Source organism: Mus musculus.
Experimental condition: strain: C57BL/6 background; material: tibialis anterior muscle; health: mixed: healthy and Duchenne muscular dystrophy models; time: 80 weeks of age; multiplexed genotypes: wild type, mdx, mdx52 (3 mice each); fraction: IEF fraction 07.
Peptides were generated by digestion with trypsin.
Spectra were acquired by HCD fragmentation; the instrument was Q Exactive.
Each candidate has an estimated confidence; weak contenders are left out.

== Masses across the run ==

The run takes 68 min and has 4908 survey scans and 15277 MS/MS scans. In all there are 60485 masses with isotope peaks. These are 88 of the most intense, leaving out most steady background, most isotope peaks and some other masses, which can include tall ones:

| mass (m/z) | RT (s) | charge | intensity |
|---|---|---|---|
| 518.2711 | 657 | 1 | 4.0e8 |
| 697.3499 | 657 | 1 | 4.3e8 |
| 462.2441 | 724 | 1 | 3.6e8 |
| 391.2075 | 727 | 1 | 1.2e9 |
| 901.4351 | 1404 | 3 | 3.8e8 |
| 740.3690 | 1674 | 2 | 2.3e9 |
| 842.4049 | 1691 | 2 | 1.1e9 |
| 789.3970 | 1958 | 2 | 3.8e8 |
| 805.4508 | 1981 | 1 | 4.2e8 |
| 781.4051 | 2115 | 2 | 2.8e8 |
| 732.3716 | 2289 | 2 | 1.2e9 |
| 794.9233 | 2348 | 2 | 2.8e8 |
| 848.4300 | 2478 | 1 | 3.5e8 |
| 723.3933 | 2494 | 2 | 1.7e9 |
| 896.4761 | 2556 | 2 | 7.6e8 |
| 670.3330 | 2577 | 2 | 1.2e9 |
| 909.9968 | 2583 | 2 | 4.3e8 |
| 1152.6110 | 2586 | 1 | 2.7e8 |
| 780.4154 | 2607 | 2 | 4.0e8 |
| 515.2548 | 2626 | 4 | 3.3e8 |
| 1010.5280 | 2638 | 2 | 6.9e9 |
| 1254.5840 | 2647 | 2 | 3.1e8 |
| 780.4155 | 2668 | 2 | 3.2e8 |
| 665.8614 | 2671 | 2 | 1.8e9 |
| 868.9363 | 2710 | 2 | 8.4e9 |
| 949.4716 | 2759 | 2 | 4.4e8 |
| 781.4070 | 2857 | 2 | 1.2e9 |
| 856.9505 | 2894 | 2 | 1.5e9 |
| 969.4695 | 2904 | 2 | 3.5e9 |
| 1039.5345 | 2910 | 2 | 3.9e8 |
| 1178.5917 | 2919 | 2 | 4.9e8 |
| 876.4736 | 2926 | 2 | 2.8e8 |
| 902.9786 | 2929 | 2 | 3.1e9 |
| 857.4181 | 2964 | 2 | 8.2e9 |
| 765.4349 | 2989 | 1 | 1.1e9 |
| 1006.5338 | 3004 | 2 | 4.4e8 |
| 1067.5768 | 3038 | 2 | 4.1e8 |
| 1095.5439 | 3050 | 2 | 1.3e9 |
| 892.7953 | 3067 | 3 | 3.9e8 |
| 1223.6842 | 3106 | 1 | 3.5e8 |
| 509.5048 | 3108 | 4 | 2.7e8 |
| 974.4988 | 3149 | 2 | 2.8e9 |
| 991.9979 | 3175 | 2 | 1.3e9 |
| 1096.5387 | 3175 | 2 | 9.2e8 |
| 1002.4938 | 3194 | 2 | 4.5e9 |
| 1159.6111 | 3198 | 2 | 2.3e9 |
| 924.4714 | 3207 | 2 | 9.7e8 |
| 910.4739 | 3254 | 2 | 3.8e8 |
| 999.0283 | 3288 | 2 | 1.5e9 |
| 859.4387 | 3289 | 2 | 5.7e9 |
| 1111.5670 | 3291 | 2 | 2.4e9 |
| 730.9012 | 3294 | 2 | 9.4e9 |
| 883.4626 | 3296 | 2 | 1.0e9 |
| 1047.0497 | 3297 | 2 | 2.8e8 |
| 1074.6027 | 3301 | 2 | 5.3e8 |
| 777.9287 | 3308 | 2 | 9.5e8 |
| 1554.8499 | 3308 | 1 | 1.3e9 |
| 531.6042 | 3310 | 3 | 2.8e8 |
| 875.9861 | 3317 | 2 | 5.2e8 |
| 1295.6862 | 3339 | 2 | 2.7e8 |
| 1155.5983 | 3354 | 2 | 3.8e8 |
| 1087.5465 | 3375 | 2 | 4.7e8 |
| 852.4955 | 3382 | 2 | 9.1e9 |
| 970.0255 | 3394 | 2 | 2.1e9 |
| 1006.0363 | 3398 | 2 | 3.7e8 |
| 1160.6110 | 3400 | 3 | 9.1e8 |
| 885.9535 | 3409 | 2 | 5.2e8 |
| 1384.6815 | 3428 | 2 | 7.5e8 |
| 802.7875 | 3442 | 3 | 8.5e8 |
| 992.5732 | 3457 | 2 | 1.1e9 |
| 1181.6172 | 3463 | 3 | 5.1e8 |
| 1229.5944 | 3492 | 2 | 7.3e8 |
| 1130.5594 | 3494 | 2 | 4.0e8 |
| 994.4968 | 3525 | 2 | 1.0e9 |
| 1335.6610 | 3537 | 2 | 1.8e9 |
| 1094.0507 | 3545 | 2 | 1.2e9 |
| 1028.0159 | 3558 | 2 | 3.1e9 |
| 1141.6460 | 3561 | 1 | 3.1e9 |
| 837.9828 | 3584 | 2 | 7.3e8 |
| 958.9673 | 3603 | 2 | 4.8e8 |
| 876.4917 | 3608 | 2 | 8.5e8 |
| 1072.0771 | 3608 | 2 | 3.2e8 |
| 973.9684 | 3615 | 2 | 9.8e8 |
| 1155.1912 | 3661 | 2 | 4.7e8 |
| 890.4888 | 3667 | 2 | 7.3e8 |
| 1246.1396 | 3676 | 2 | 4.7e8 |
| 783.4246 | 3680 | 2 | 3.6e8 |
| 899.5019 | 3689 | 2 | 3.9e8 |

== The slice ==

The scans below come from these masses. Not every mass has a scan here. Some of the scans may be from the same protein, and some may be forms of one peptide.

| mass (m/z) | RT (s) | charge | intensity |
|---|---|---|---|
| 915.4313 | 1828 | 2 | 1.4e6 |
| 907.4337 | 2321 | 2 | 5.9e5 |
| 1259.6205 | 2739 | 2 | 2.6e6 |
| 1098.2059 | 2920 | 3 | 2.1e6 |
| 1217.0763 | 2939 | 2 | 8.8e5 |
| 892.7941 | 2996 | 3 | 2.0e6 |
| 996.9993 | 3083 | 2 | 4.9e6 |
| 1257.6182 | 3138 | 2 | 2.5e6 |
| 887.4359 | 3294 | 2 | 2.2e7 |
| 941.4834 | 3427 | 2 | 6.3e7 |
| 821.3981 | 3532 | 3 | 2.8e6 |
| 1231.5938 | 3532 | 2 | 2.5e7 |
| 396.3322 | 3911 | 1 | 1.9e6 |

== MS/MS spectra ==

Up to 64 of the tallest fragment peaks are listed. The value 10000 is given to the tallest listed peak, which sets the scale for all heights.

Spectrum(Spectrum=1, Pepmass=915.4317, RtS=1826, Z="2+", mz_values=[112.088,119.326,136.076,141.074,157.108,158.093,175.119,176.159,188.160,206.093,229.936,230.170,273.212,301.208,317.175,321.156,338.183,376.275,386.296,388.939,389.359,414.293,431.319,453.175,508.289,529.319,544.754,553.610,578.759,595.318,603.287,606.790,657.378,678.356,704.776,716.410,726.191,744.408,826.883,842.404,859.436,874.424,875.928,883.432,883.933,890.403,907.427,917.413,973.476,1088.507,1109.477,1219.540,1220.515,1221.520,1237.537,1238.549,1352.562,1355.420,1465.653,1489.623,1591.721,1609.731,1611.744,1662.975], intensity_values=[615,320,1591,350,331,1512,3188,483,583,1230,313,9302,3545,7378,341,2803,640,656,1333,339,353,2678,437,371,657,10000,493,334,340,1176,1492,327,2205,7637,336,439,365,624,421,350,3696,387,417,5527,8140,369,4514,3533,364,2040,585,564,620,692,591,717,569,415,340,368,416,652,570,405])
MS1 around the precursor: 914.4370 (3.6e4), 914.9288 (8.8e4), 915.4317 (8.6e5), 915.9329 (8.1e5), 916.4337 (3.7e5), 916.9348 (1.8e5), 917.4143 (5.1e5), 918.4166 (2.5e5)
Hits:
1) [+229.1629]-ALDQSDNDM[+15.9949]SAVYR: 99%
Source protein: Cytokine-like nuclear factor N-PAC (Glyr1, Q922P9)
Assignments: {"112.09": "imm R-NH3", "136.08": "imm Y", "157.11": "y1-H2O", "158.09": "y1-NH3", "175.12": "y1", "230.17": "cleaved tag", "273.21": "a1", "301.21": "b1", "321.16": "y2-NH3", "338.18": "y2", "386.30": "a2", "414.29": "b2", "508.29": "y4", "529.32": "b3", "595.32": "y5", "657.38": "b4", "678.36": "y6-CH4SO", "744.41": "b5", "842.40": "b6-NH3", "859.44": "b6", "883.43": "p-CH4SO^2+", "883.93": "p-CH4SO^2+ isotope", "907.43": "y8-CH4SO", "973.48": "b7", "1088.51": "b8", "1465.65": "y13-CH4SO"}

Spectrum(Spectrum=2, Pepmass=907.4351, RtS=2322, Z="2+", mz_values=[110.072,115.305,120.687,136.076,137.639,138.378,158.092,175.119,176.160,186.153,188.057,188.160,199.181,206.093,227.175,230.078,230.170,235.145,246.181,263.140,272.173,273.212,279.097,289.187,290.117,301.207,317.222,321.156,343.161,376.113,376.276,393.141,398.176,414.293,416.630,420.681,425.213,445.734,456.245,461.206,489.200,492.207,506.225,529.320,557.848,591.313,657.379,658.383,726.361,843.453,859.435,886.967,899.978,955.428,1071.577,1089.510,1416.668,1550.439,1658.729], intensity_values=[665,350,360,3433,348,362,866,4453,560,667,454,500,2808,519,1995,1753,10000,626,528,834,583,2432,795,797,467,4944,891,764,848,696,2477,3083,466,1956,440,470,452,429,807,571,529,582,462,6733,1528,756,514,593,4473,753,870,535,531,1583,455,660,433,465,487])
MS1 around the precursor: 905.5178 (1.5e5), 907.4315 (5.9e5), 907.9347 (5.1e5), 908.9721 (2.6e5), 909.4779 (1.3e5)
Compared with scan 1, the neutral mass is about 15.99 Da lighter. Recurring here: scan 1's b1, b2, b3, b4, b6 and y1.
Hits:
1) [+229.1629]-ALDQSDNDMSAVYR: 99%
Source protein: Cytokine-like nuclear factor N-PAC (Glyr1, Q922P9)
Assignments: {"136.08": "imm Y", "158.09": "y1-NH3", "175.12": "y1", "230.08": "DN internal", "230.17": "cleaved tag", "235.15": "VY-CO internal", "263.14": "VY internal", "273.21": "a1", "290.12": "MSA internal", "301.21": "b1", "321.16": "y2-NH3", "414.29": "b2", "529.32": "b3", "657.38": "b4", "726.36": "y6", "859.44": "b6", "955.43": "y8"}

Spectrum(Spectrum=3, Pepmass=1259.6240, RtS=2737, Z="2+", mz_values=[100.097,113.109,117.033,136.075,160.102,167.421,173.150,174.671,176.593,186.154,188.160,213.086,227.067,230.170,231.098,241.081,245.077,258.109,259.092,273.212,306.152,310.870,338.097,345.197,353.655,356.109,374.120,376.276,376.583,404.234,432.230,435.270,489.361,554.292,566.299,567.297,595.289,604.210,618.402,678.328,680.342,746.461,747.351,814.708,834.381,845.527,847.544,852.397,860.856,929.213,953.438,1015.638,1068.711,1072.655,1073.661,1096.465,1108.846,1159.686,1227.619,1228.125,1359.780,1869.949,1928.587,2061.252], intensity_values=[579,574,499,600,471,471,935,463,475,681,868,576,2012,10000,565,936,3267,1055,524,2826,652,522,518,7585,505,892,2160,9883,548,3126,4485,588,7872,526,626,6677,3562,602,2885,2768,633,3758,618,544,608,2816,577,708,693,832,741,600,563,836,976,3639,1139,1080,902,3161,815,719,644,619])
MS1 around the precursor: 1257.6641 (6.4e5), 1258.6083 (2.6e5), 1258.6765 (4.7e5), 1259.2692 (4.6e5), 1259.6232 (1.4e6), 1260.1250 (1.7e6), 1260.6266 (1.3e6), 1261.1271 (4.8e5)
Hits:
1) [+229.1629]-DSYM[+15.9949]SSEDQASGGIVQELK[+229.1629]: 99%
Source protein: Complement C1q and tumor necrosis factor-related protein 9 (C1qtnf9, Q4ZJN1)
Assignments: {"136.08": "imm Y", "227.07": "ED-H2O internal", "230.17": "cleaved tag", "245.08": "ED internal", "258.11": "QE internal", "345.20": "b1", "376.28": "y1", "404.23": "a2", "432.23": "b2", "489.36": "y2", "567.30": "a3", "595.29": "b3", "618.40": "y3", "678.33": "b4-CH4SO", "746.46": "y4", "845.53": "y5", "852.40": "b6-CH4SO", "1015.64": "y7", "1072.66": "y8", "1073.66": "y8 isotope", "1096.47": "b8-CH4SO", "1159.69": "y9", "1227.62": "p-CH4SO^2+"}

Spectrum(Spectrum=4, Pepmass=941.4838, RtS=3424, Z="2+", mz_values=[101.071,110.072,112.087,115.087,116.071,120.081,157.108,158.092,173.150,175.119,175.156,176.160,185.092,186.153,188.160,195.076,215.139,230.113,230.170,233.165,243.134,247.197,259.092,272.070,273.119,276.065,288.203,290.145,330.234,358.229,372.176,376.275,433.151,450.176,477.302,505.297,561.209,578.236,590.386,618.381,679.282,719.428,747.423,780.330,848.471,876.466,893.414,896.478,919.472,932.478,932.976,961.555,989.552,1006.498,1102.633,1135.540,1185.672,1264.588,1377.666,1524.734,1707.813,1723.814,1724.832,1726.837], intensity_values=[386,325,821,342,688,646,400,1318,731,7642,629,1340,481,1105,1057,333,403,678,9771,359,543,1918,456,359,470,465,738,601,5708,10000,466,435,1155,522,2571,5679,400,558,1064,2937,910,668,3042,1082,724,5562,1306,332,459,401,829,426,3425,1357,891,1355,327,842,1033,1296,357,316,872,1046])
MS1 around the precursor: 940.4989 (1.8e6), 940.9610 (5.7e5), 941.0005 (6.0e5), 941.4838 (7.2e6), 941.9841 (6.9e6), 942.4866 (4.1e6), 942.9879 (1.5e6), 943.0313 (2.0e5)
Hits:
1) [+229.1629]-QFLEELLTTQC[+57.0215]DR: 99%
Source protein: Myosin regulatory light chain 11 (Myl11, P97457)
Assignments: {"101.07": "imm Q", "112.09": "imm R-NH3", "120.08": "imm F", "157.11": "y1-H2O", "158.09": "y1-NH3", "175.12": "y1", "215.14": "LT internal", "230.11": "TQ internal", "230.17": "cleaved tag", "243.13": "LE internal", "259.09": "EE internal", "273.12": "y2-NH3", "276.07": "C[+57.0215]D internal", "290.15": "y2", "330.23": "a1", "358.23": "b1", "372.18": "LEE internal", "433.15": "y3-NH3", "450.18": "y3", "477.30": "a2", "505.30": "b2", "561.21": "y4-NH3", "578.24": "y4", "590.39": "a3", "618.38": "b3", "679.28": "y5", "719.43": "a4", "747.42": "b4", "780.33": "y6", "848.47": "a5", "876.47": "b5", "893.41": "y7", "932.48": "p-H2O^2+", "932.98": "p-NH3^2+", "961.56": "a6", "989.55": "b6", "1006.50": "y8", "1102.63": "b7", "1135.54": "y9", "1185.67": "b8-H2O", "1264.59": "y10", "1377.67": "y11", "1524.73": "y12"}

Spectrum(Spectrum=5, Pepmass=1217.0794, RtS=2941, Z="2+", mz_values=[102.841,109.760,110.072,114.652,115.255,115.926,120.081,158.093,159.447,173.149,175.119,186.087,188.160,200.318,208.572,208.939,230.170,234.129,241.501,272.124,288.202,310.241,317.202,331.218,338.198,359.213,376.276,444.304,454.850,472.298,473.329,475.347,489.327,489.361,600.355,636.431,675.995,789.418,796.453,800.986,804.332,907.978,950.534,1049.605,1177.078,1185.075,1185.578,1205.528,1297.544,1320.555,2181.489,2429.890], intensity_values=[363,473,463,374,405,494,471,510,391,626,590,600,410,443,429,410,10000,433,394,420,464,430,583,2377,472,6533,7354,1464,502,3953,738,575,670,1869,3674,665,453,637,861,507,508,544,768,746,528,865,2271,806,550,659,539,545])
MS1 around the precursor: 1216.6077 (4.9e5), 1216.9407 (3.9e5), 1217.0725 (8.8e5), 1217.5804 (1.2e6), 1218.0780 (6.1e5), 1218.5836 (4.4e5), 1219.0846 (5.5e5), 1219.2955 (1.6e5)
Hits:
1) [+229.1629]-ELQGC[+57.0215]GTDDDVAM[+15.9949]C[+57.0215]FIK[+229.1629]: 99%
Source protein: Obscurin (Obscn, A2AAJ9)
Assignments: {"120.08": "imm F", "158.09": "QG-CO internal", "186.09": "QG internal", "230.17": "cleaved tag", "331.22": "a1", "359.21": "b1", "376.28": "y1", "444.30": "a2", "472.30": "b2", "489.36": "y2", "600.36": "b3", "636.43": "y3", "796.45": "y4", "950.53": "y6-CH4SO", "1049.61": "y7-CH4SO", "1185.08": "p-CH4SO^2+", "1185.58": "p-CH4SO^2+ isotope", "1205.53": "b9", "1320.56": "b10"}

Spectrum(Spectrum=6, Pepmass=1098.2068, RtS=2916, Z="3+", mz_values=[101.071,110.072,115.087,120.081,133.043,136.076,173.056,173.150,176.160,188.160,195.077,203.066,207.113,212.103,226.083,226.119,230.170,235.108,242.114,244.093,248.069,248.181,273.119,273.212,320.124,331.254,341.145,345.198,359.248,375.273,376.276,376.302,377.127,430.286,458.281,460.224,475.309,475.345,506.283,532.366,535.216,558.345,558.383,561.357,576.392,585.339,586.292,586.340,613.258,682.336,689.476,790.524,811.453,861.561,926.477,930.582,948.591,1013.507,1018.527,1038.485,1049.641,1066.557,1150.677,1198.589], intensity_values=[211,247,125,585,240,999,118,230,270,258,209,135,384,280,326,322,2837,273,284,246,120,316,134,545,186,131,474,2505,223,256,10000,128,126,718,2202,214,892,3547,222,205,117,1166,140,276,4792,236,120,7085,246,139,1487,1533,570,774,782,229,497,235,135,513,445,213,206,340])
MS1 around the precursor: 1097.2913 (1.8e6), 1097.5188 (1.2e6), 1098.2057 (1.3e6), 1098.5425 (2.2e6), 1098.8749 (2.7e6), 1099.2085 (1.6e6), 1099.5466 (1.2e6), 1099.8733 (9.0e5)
Hits:
1) [+229.1629]-DLQPQDSGQYSC[+57.0215]SFGDQTTSATLTVK[+229.1629]: 99%
Source protein: Obscurin (Obscn, A2AAJ9)
Assignments: {"101.07": "imm Q", "120.08": "imm F", "133.04": "imm C(cam)", "136.08": "imm Y", "173.06": "GD internal", "203.07": "DS internal", "207.11": "SF-CO internal", "226.12": "QP internal", "230.17": "cleaved tag", "235.11": "SF internal", "244.09": "QD internal", "248.07": "SC[+57.0215] internal", "273.12": "SGQ internal", "320.12": "FGD internal", "341.15": "PQD internal", "345.20": "b1", "359.25": "y1-NH3", "376.28": "y1", "430.29": "a2", "458.28": "b2", "475.35": "y2", "558.35": "a3", "558.38": "y3-H2O", "576.39": "y3", "586.34": "b3", "613.26": "PQDSGQ internal", "689.48": "y4", "790.52": "y5", "811.45": "b5", "861.56": "y6", "926.48": "b6", "930.58": "y7-H2O", "948.59": "y7", "1013.51": "b7", "1049.64": "y8", "1198.59": "b9"}

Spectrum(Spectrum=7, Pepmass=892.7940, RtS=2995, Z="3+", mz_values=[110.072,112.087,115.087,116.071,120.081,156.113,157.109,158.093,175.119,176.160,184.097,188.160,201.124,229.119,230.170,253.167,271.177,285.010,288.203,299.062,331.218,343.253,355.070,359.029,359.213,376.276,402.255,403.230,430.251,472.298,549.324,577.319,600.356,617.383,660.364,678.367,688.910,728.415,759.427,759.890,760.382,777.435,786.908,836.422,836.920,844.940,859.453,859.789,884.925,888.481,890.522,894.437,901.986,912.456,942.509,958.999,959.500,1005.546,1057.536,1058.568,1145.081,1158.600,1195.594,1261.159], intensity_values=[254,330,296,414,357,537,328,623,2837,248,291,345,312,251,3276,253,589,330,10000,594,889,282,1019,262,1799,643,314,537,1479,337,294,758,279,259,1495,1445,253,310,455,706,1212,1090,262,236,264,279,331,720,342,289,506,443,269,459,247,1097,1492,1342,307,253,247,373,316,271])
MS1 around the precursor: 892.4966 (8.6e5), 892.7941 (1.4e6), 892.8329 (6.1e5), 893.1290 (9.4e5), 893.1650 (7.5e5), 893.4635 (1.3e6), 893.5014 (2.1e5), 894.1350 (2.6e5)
Hits:
1) [+229.1629]-EAFTVIDQNRDGIIDK[+100.0160]EDLR: 90%
Source protein: Myosin regulatory light chain 11 (Myl11, P97457)
Assignments: {"112.09": "imm R-NH3", "120.08": "imm F", "157.11": "y1-H2O", "158.09": "y1-NH3", "175.12": "y1", "201.12": "TV internal", "229.12": "ID internal", "230.17": "cleaved tag", "271.18": "y2-NH3", "288.20": "y2", "331.22": "a1", "359.21": "b1", "402.26": "a2", "403.23": "y3", "430.25": "b2", "549.32": "a3", "577.32": "b3", "678.37": "b4", "759.43": "b5-H2O", "759.89": "b11^2+", "760.38": "y5", "777.44": "b5", "836.42": "y13^2+", "836.92": "y13^2+ isotope", "844.94": "b13^2+", "884.93": "y14-H2O^2+", "890.52": "b6", "959.00": "b15^2+", "959.50": "b15^2+ isotope", "1005.55": "b7", "1158.60": "y9"}

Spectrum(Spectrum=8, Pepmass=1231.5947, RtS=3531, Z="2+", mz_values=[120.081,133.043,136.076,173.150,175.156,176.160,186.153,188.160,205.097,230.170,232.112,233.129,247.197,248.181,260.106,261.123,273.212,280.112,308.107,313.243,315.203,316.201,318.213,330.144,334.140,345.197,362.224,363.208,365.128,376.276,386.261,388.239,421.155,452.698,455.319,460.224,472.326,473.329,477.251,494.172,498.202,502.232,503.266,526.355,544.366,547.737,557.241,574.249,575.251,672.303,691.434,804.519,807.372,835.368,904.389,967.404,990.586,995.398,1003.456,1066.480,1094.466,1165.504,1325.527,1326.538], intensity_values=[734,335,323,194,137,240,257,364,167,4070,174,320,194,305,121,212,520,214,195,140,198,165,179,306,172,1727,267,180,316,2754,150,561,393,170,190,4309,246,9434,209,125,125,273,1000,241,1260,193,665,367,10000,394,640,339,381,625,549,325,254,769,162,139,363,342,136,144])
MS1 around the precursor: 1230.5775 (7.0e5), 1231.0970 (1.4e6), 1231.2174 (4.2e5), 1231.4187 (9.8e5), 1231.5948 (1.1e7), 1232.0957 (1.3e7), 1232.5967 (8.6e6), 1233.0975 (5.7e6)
Hits:
1) [+229.1629]-DDDPYC[+57.0215]VAC[+57.0215]FGELFAPK[+229.1629]: 99%
Source protein: Four and a half LIM domains protein 3 (Fhl3, Q9R059)
Assignments: {"120.08": "imm F", "133.04": "imm C(cam)", "136.08": "imm Y", "205.10": "FG internal", "230.17": "cleaved tag", "232.11": "C[+57.0215]V-CO internal", "233.13": "PY-CO internal", "260.11": "C[+57.0215]V internal", "261.12": "PY internal", "280.11": "C[+57.0215]F-CO internal", "308.11": "C[+57.0215]F internal", "334.14": "FGE internal", "345.20": "b1", "365.13": "C[+57.0215]FG internal", "376.28": "y1", "421.16": "PYC[+57.0215] internal", "455.32": "y2-H2O", "460.22": "b2", "473.33": "y2", "494.17": "C[+57.0215]FGE internal", "526.36": "y3-H2O", "544.37": "y3", "557.24": "b3-H2O", "575.25": "b3", "672.30": "b4", "691.43": "y4", "804.52": "y5", "807.37": "a5", "835.37": "b5", "967.40": "a6", "990.59": "y7", "995.40": "b6", "1094.47": "b7", "1165.50": "b8", "1325.53": "b9", "1326.54": "b9 isotope"}

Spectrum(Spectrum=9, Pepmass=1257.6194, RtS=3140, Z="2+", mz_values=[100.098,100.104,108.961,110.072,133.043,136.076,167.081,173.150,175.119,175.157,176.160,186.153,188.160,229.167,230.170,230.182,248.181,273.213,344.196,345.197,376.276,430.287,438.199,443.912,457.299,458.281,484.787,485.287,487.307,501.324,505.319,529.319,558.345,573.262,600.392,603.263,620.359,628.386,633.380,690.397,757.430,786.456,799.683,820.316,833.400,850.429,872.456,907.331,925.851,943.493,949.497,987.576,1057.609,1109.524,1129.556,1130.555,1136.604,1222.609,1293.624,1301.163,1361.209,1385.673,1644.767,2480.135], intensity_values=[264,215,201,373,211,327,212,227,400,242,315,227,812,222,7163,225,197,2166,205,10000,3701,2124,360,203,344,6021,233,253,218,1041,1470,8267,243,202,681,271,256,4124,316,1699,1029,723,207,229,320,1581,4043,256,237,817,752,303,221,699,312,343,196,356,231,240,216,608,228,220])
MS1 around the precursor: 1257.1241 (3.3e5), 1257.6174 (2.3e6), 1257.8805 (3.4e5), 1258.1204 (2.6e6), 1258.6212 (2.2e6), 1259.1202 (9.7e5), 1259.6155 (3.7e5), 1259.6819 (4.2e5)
Hits:
1) [+229.1629]-DLAVEDAGEYLC[+57.0215]VC[+57.0215]GQEK[+229.1629]: 99%
Source protein: Obscurin (Obscn, A2AAJ9)
Assignments: {"133.04": "imm C(cam)", "136.08": "imm Y", "230.17": "cleaved tag", "345.20": "b1", "376.28": "y1", "430.29": "a2", "458.28": "b2", "487.31": "y2-H2O", "501.32": "a3", "505.32": "y2", "529.32": "b3", "600.39": "a4", "628.39": "b4", "633.38": "y3", "690.40": "y4", "757.43": "b5", "833.40": "y5-NH3", "850.43": "y5", "872.46": "b6", "943.49": "b7", "949.50": "y6", "1109.52": "y7", "1129.56": "b9", "1130.56": "b9 isotope", "1222.61": "y8", "1385.67": "y9"}

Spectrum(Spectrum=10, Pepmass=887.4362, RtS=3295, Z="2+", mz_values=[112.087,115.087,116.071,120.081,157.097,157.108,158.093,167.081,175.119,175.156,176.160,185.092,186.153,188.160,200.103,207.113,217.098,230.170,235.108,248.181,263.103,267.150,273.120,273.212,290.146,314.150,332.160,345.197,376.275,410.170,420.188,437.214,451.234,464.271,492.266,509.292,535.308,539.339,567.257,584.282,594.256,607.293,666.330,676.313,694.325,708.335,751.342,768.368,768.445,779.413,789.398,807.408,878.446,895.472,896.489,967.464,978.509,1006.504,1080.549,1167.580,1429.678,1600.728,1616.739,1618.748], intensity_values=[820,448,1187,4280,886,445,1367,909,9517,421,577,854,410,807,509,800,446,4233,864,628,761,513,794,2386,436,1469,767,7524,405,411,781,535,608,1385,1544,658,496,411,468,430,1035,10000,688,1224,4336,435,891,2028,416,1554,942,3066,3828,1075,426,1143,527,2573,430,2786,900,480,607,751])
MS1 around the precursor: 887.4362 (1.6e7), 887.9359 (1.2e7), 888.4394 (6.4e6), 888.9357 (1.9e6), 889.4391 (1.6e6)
Hits:
1) [+229.1629]-DFDSLAQPSFFDR: 99%
Source protein: Collagen alpha-2(VI) chain (Col6a2, Q02788)
Assignments: {"112.09": "imm R-NH3", "120.08": "imm F", "157.10": "PS-CO internal", "157.11": "y1-H2O", "158.09": "y1-NH3", "167.08": "PS-H2O internal", "175.12": "y1", "185.09": "PS internal", "200.10": "AQ internal", "207.11": "SF-CO internal", "217.10": "SF-H2O internal", "230.17": "cleaved tag", "235.11": "SF internal", "263.10": "FD internal", "273.12": "y2-NH3", "290.15": "y2", "314.15": "PSF-H2O internal", "332.16": "PSF internal", "345.20": "b1", "410.17": "FFD internal", "420.19": "y3-NH3", "437.21": "y3", "464.27": "a2", "492.27": "b2", "567.26": "y4-NH3", "584.28": "y4", "594.26": "PSFFD internal", "607.29": "b3", "666.33": "a4", "676.31": "b4-H2O", "694.33": "b4", "751.34": "y6-NH3", "768.37": "y6", "779.41": "a5", "789.40": "b5-H2O", "807.41": "b5", "878.45": "b6", "967.46": "y8", "978.51": "a7", "1006.50": "b7", "1080.55": "y9", "1167.58": "y10", "1429.68": "y12"}

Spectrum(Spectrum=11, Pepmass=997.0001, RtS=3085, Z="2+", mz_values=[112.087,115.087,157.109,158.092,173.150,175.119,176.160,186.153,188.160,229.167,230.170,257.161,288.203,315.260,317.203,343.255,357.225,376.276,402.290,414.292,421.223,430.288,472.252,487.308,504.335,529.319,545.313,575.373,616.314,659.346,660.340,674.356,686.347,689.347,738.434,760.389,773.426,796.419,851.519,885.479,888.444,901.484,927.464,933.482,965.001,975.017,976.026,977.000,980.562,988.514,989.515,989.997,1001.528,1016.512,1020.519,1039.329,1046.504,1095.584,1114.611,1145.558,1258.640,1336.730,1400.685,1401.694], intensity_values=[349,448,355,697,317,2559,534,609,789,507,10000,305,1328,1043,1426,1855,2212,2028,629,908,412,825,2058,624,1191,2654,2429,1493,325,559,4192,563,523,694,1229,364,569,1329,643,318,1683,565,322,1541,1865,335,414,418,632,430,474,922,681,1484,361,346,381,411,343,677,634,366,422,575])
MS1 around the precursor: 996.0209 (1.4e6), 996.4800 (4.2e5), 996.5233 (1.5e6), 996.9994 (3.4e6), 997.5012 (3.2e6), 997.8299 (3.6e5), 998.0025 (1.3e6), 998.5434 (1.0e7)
Hits:
1) [+229.1629]-LADC[+57.0215]AQLLEVDDM[+15.9949]VR: 99%
Source protein: Smoothelin-like protein 1 (Smtnl1, Q99LM3)
Assignments: {"112.09": "imm R-NH3", "157.11": "y1-H2O", "158.09": "y1-NH3", "175.12": "y1", "230.17": "cleaved tag", "257.16": "y2-NH3", "315.26": "a1", "343.26": "b1", "357.23": "y3-CH4SO", "414.29": "b2", "421.22": "y3", "472.25": "y4-CH4SO", "529.32": "b3", "686.35": "y6-CH4SO", "689.35": "b4", "760.39": "b5", "888.44": "b6", "965.00": "p-CH4SO^2+", "1001.53": "b7", "1114.61": "b8", "1400.69": "y12-CH4SO", "1401.69": "y12-CH4SO isotope"}

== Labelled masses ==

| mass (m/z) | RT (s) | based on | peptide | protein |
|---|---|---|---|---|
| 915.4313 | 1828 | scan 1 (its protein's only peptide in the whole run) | [+229.1629]-ALDQSDNDM[+15.9949]SAVYR | Glyr1 (rests on one peptide) |
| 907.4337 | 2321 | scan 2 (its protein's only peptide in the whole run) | [+229.1629]-ALDQSDNDMSAVYR | Glyr1 (rests on one peptide) |
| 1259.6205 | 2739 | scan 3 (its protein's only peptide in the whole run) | [+229.1629]-DSYM[+15.9949]SSEDQASGGIVQELK[+229.1629] | C1qtnf9 (rests on one peptide) |
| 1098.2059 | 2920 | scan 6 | [+229.1629]-DLQPQDSGQYSC[+57.0215]SFGDQTTSATLTVK[+229.1629] | Obscn |
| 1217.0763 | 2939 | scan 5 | [+229.1629]-ELQGC[+57.0215]GTDDDVAM[+15.9949]C[+57.0215]FIK[+229.1629] | Obscn |
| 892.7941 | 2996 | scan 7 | [+229.1629]-EAFTVIDQNRDGIIDK[+100.0160]EDLR | Myl11 |
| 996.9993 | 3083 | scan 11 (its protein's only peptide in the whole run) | [+229.1629]-LADC[+57.0215]AQLLEVDDM[+15.9949]VR | Smtnl1 (rests on one peptide) |
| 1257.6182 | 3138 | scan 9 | [+229.1629]-DLAVEDAGEYLC[+57.0215]VC[+57.0215]GQEK[+229.1629] | Obscn |
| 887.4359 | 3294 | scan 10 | [+229.1629]-DFDSLAQPSFFDR | Col6a2 |
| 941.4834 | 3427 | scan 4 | [+229.1629]-QFLEELLTTQC[+57.0215]DR | Myl11 |
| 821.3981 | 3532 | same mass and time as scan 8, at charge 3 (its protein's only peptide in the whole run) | [+229.1629]-DDDPYC[+57.0215]VAC[+57.0215]FGELFAPK[+229.1629] | Fhl3 (rests on one peptide) |
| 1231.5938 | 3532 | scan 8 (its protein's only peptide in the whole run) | [+229.1629]-DDDPYC[+57.0215]VAC[+57.0215]FGELFAPK[+229.1629] | Fhl3 (rests on one peptide) |
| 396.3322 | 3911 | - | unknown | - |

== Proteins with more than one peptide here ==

- Scans 4 and 7: 2 peptides of Myosin regulatory light chain 11 (Myl11, P97457). These scans cover residues 32-51 and 118-130 of its 169 residues.
- Scans 5, 6 and 9: 3 peptides of Obscurin (Obscn, A2AAJ9). These scans cover residues 3677-3702, 4542-4559 and 6706-6722 of its 8886 residues.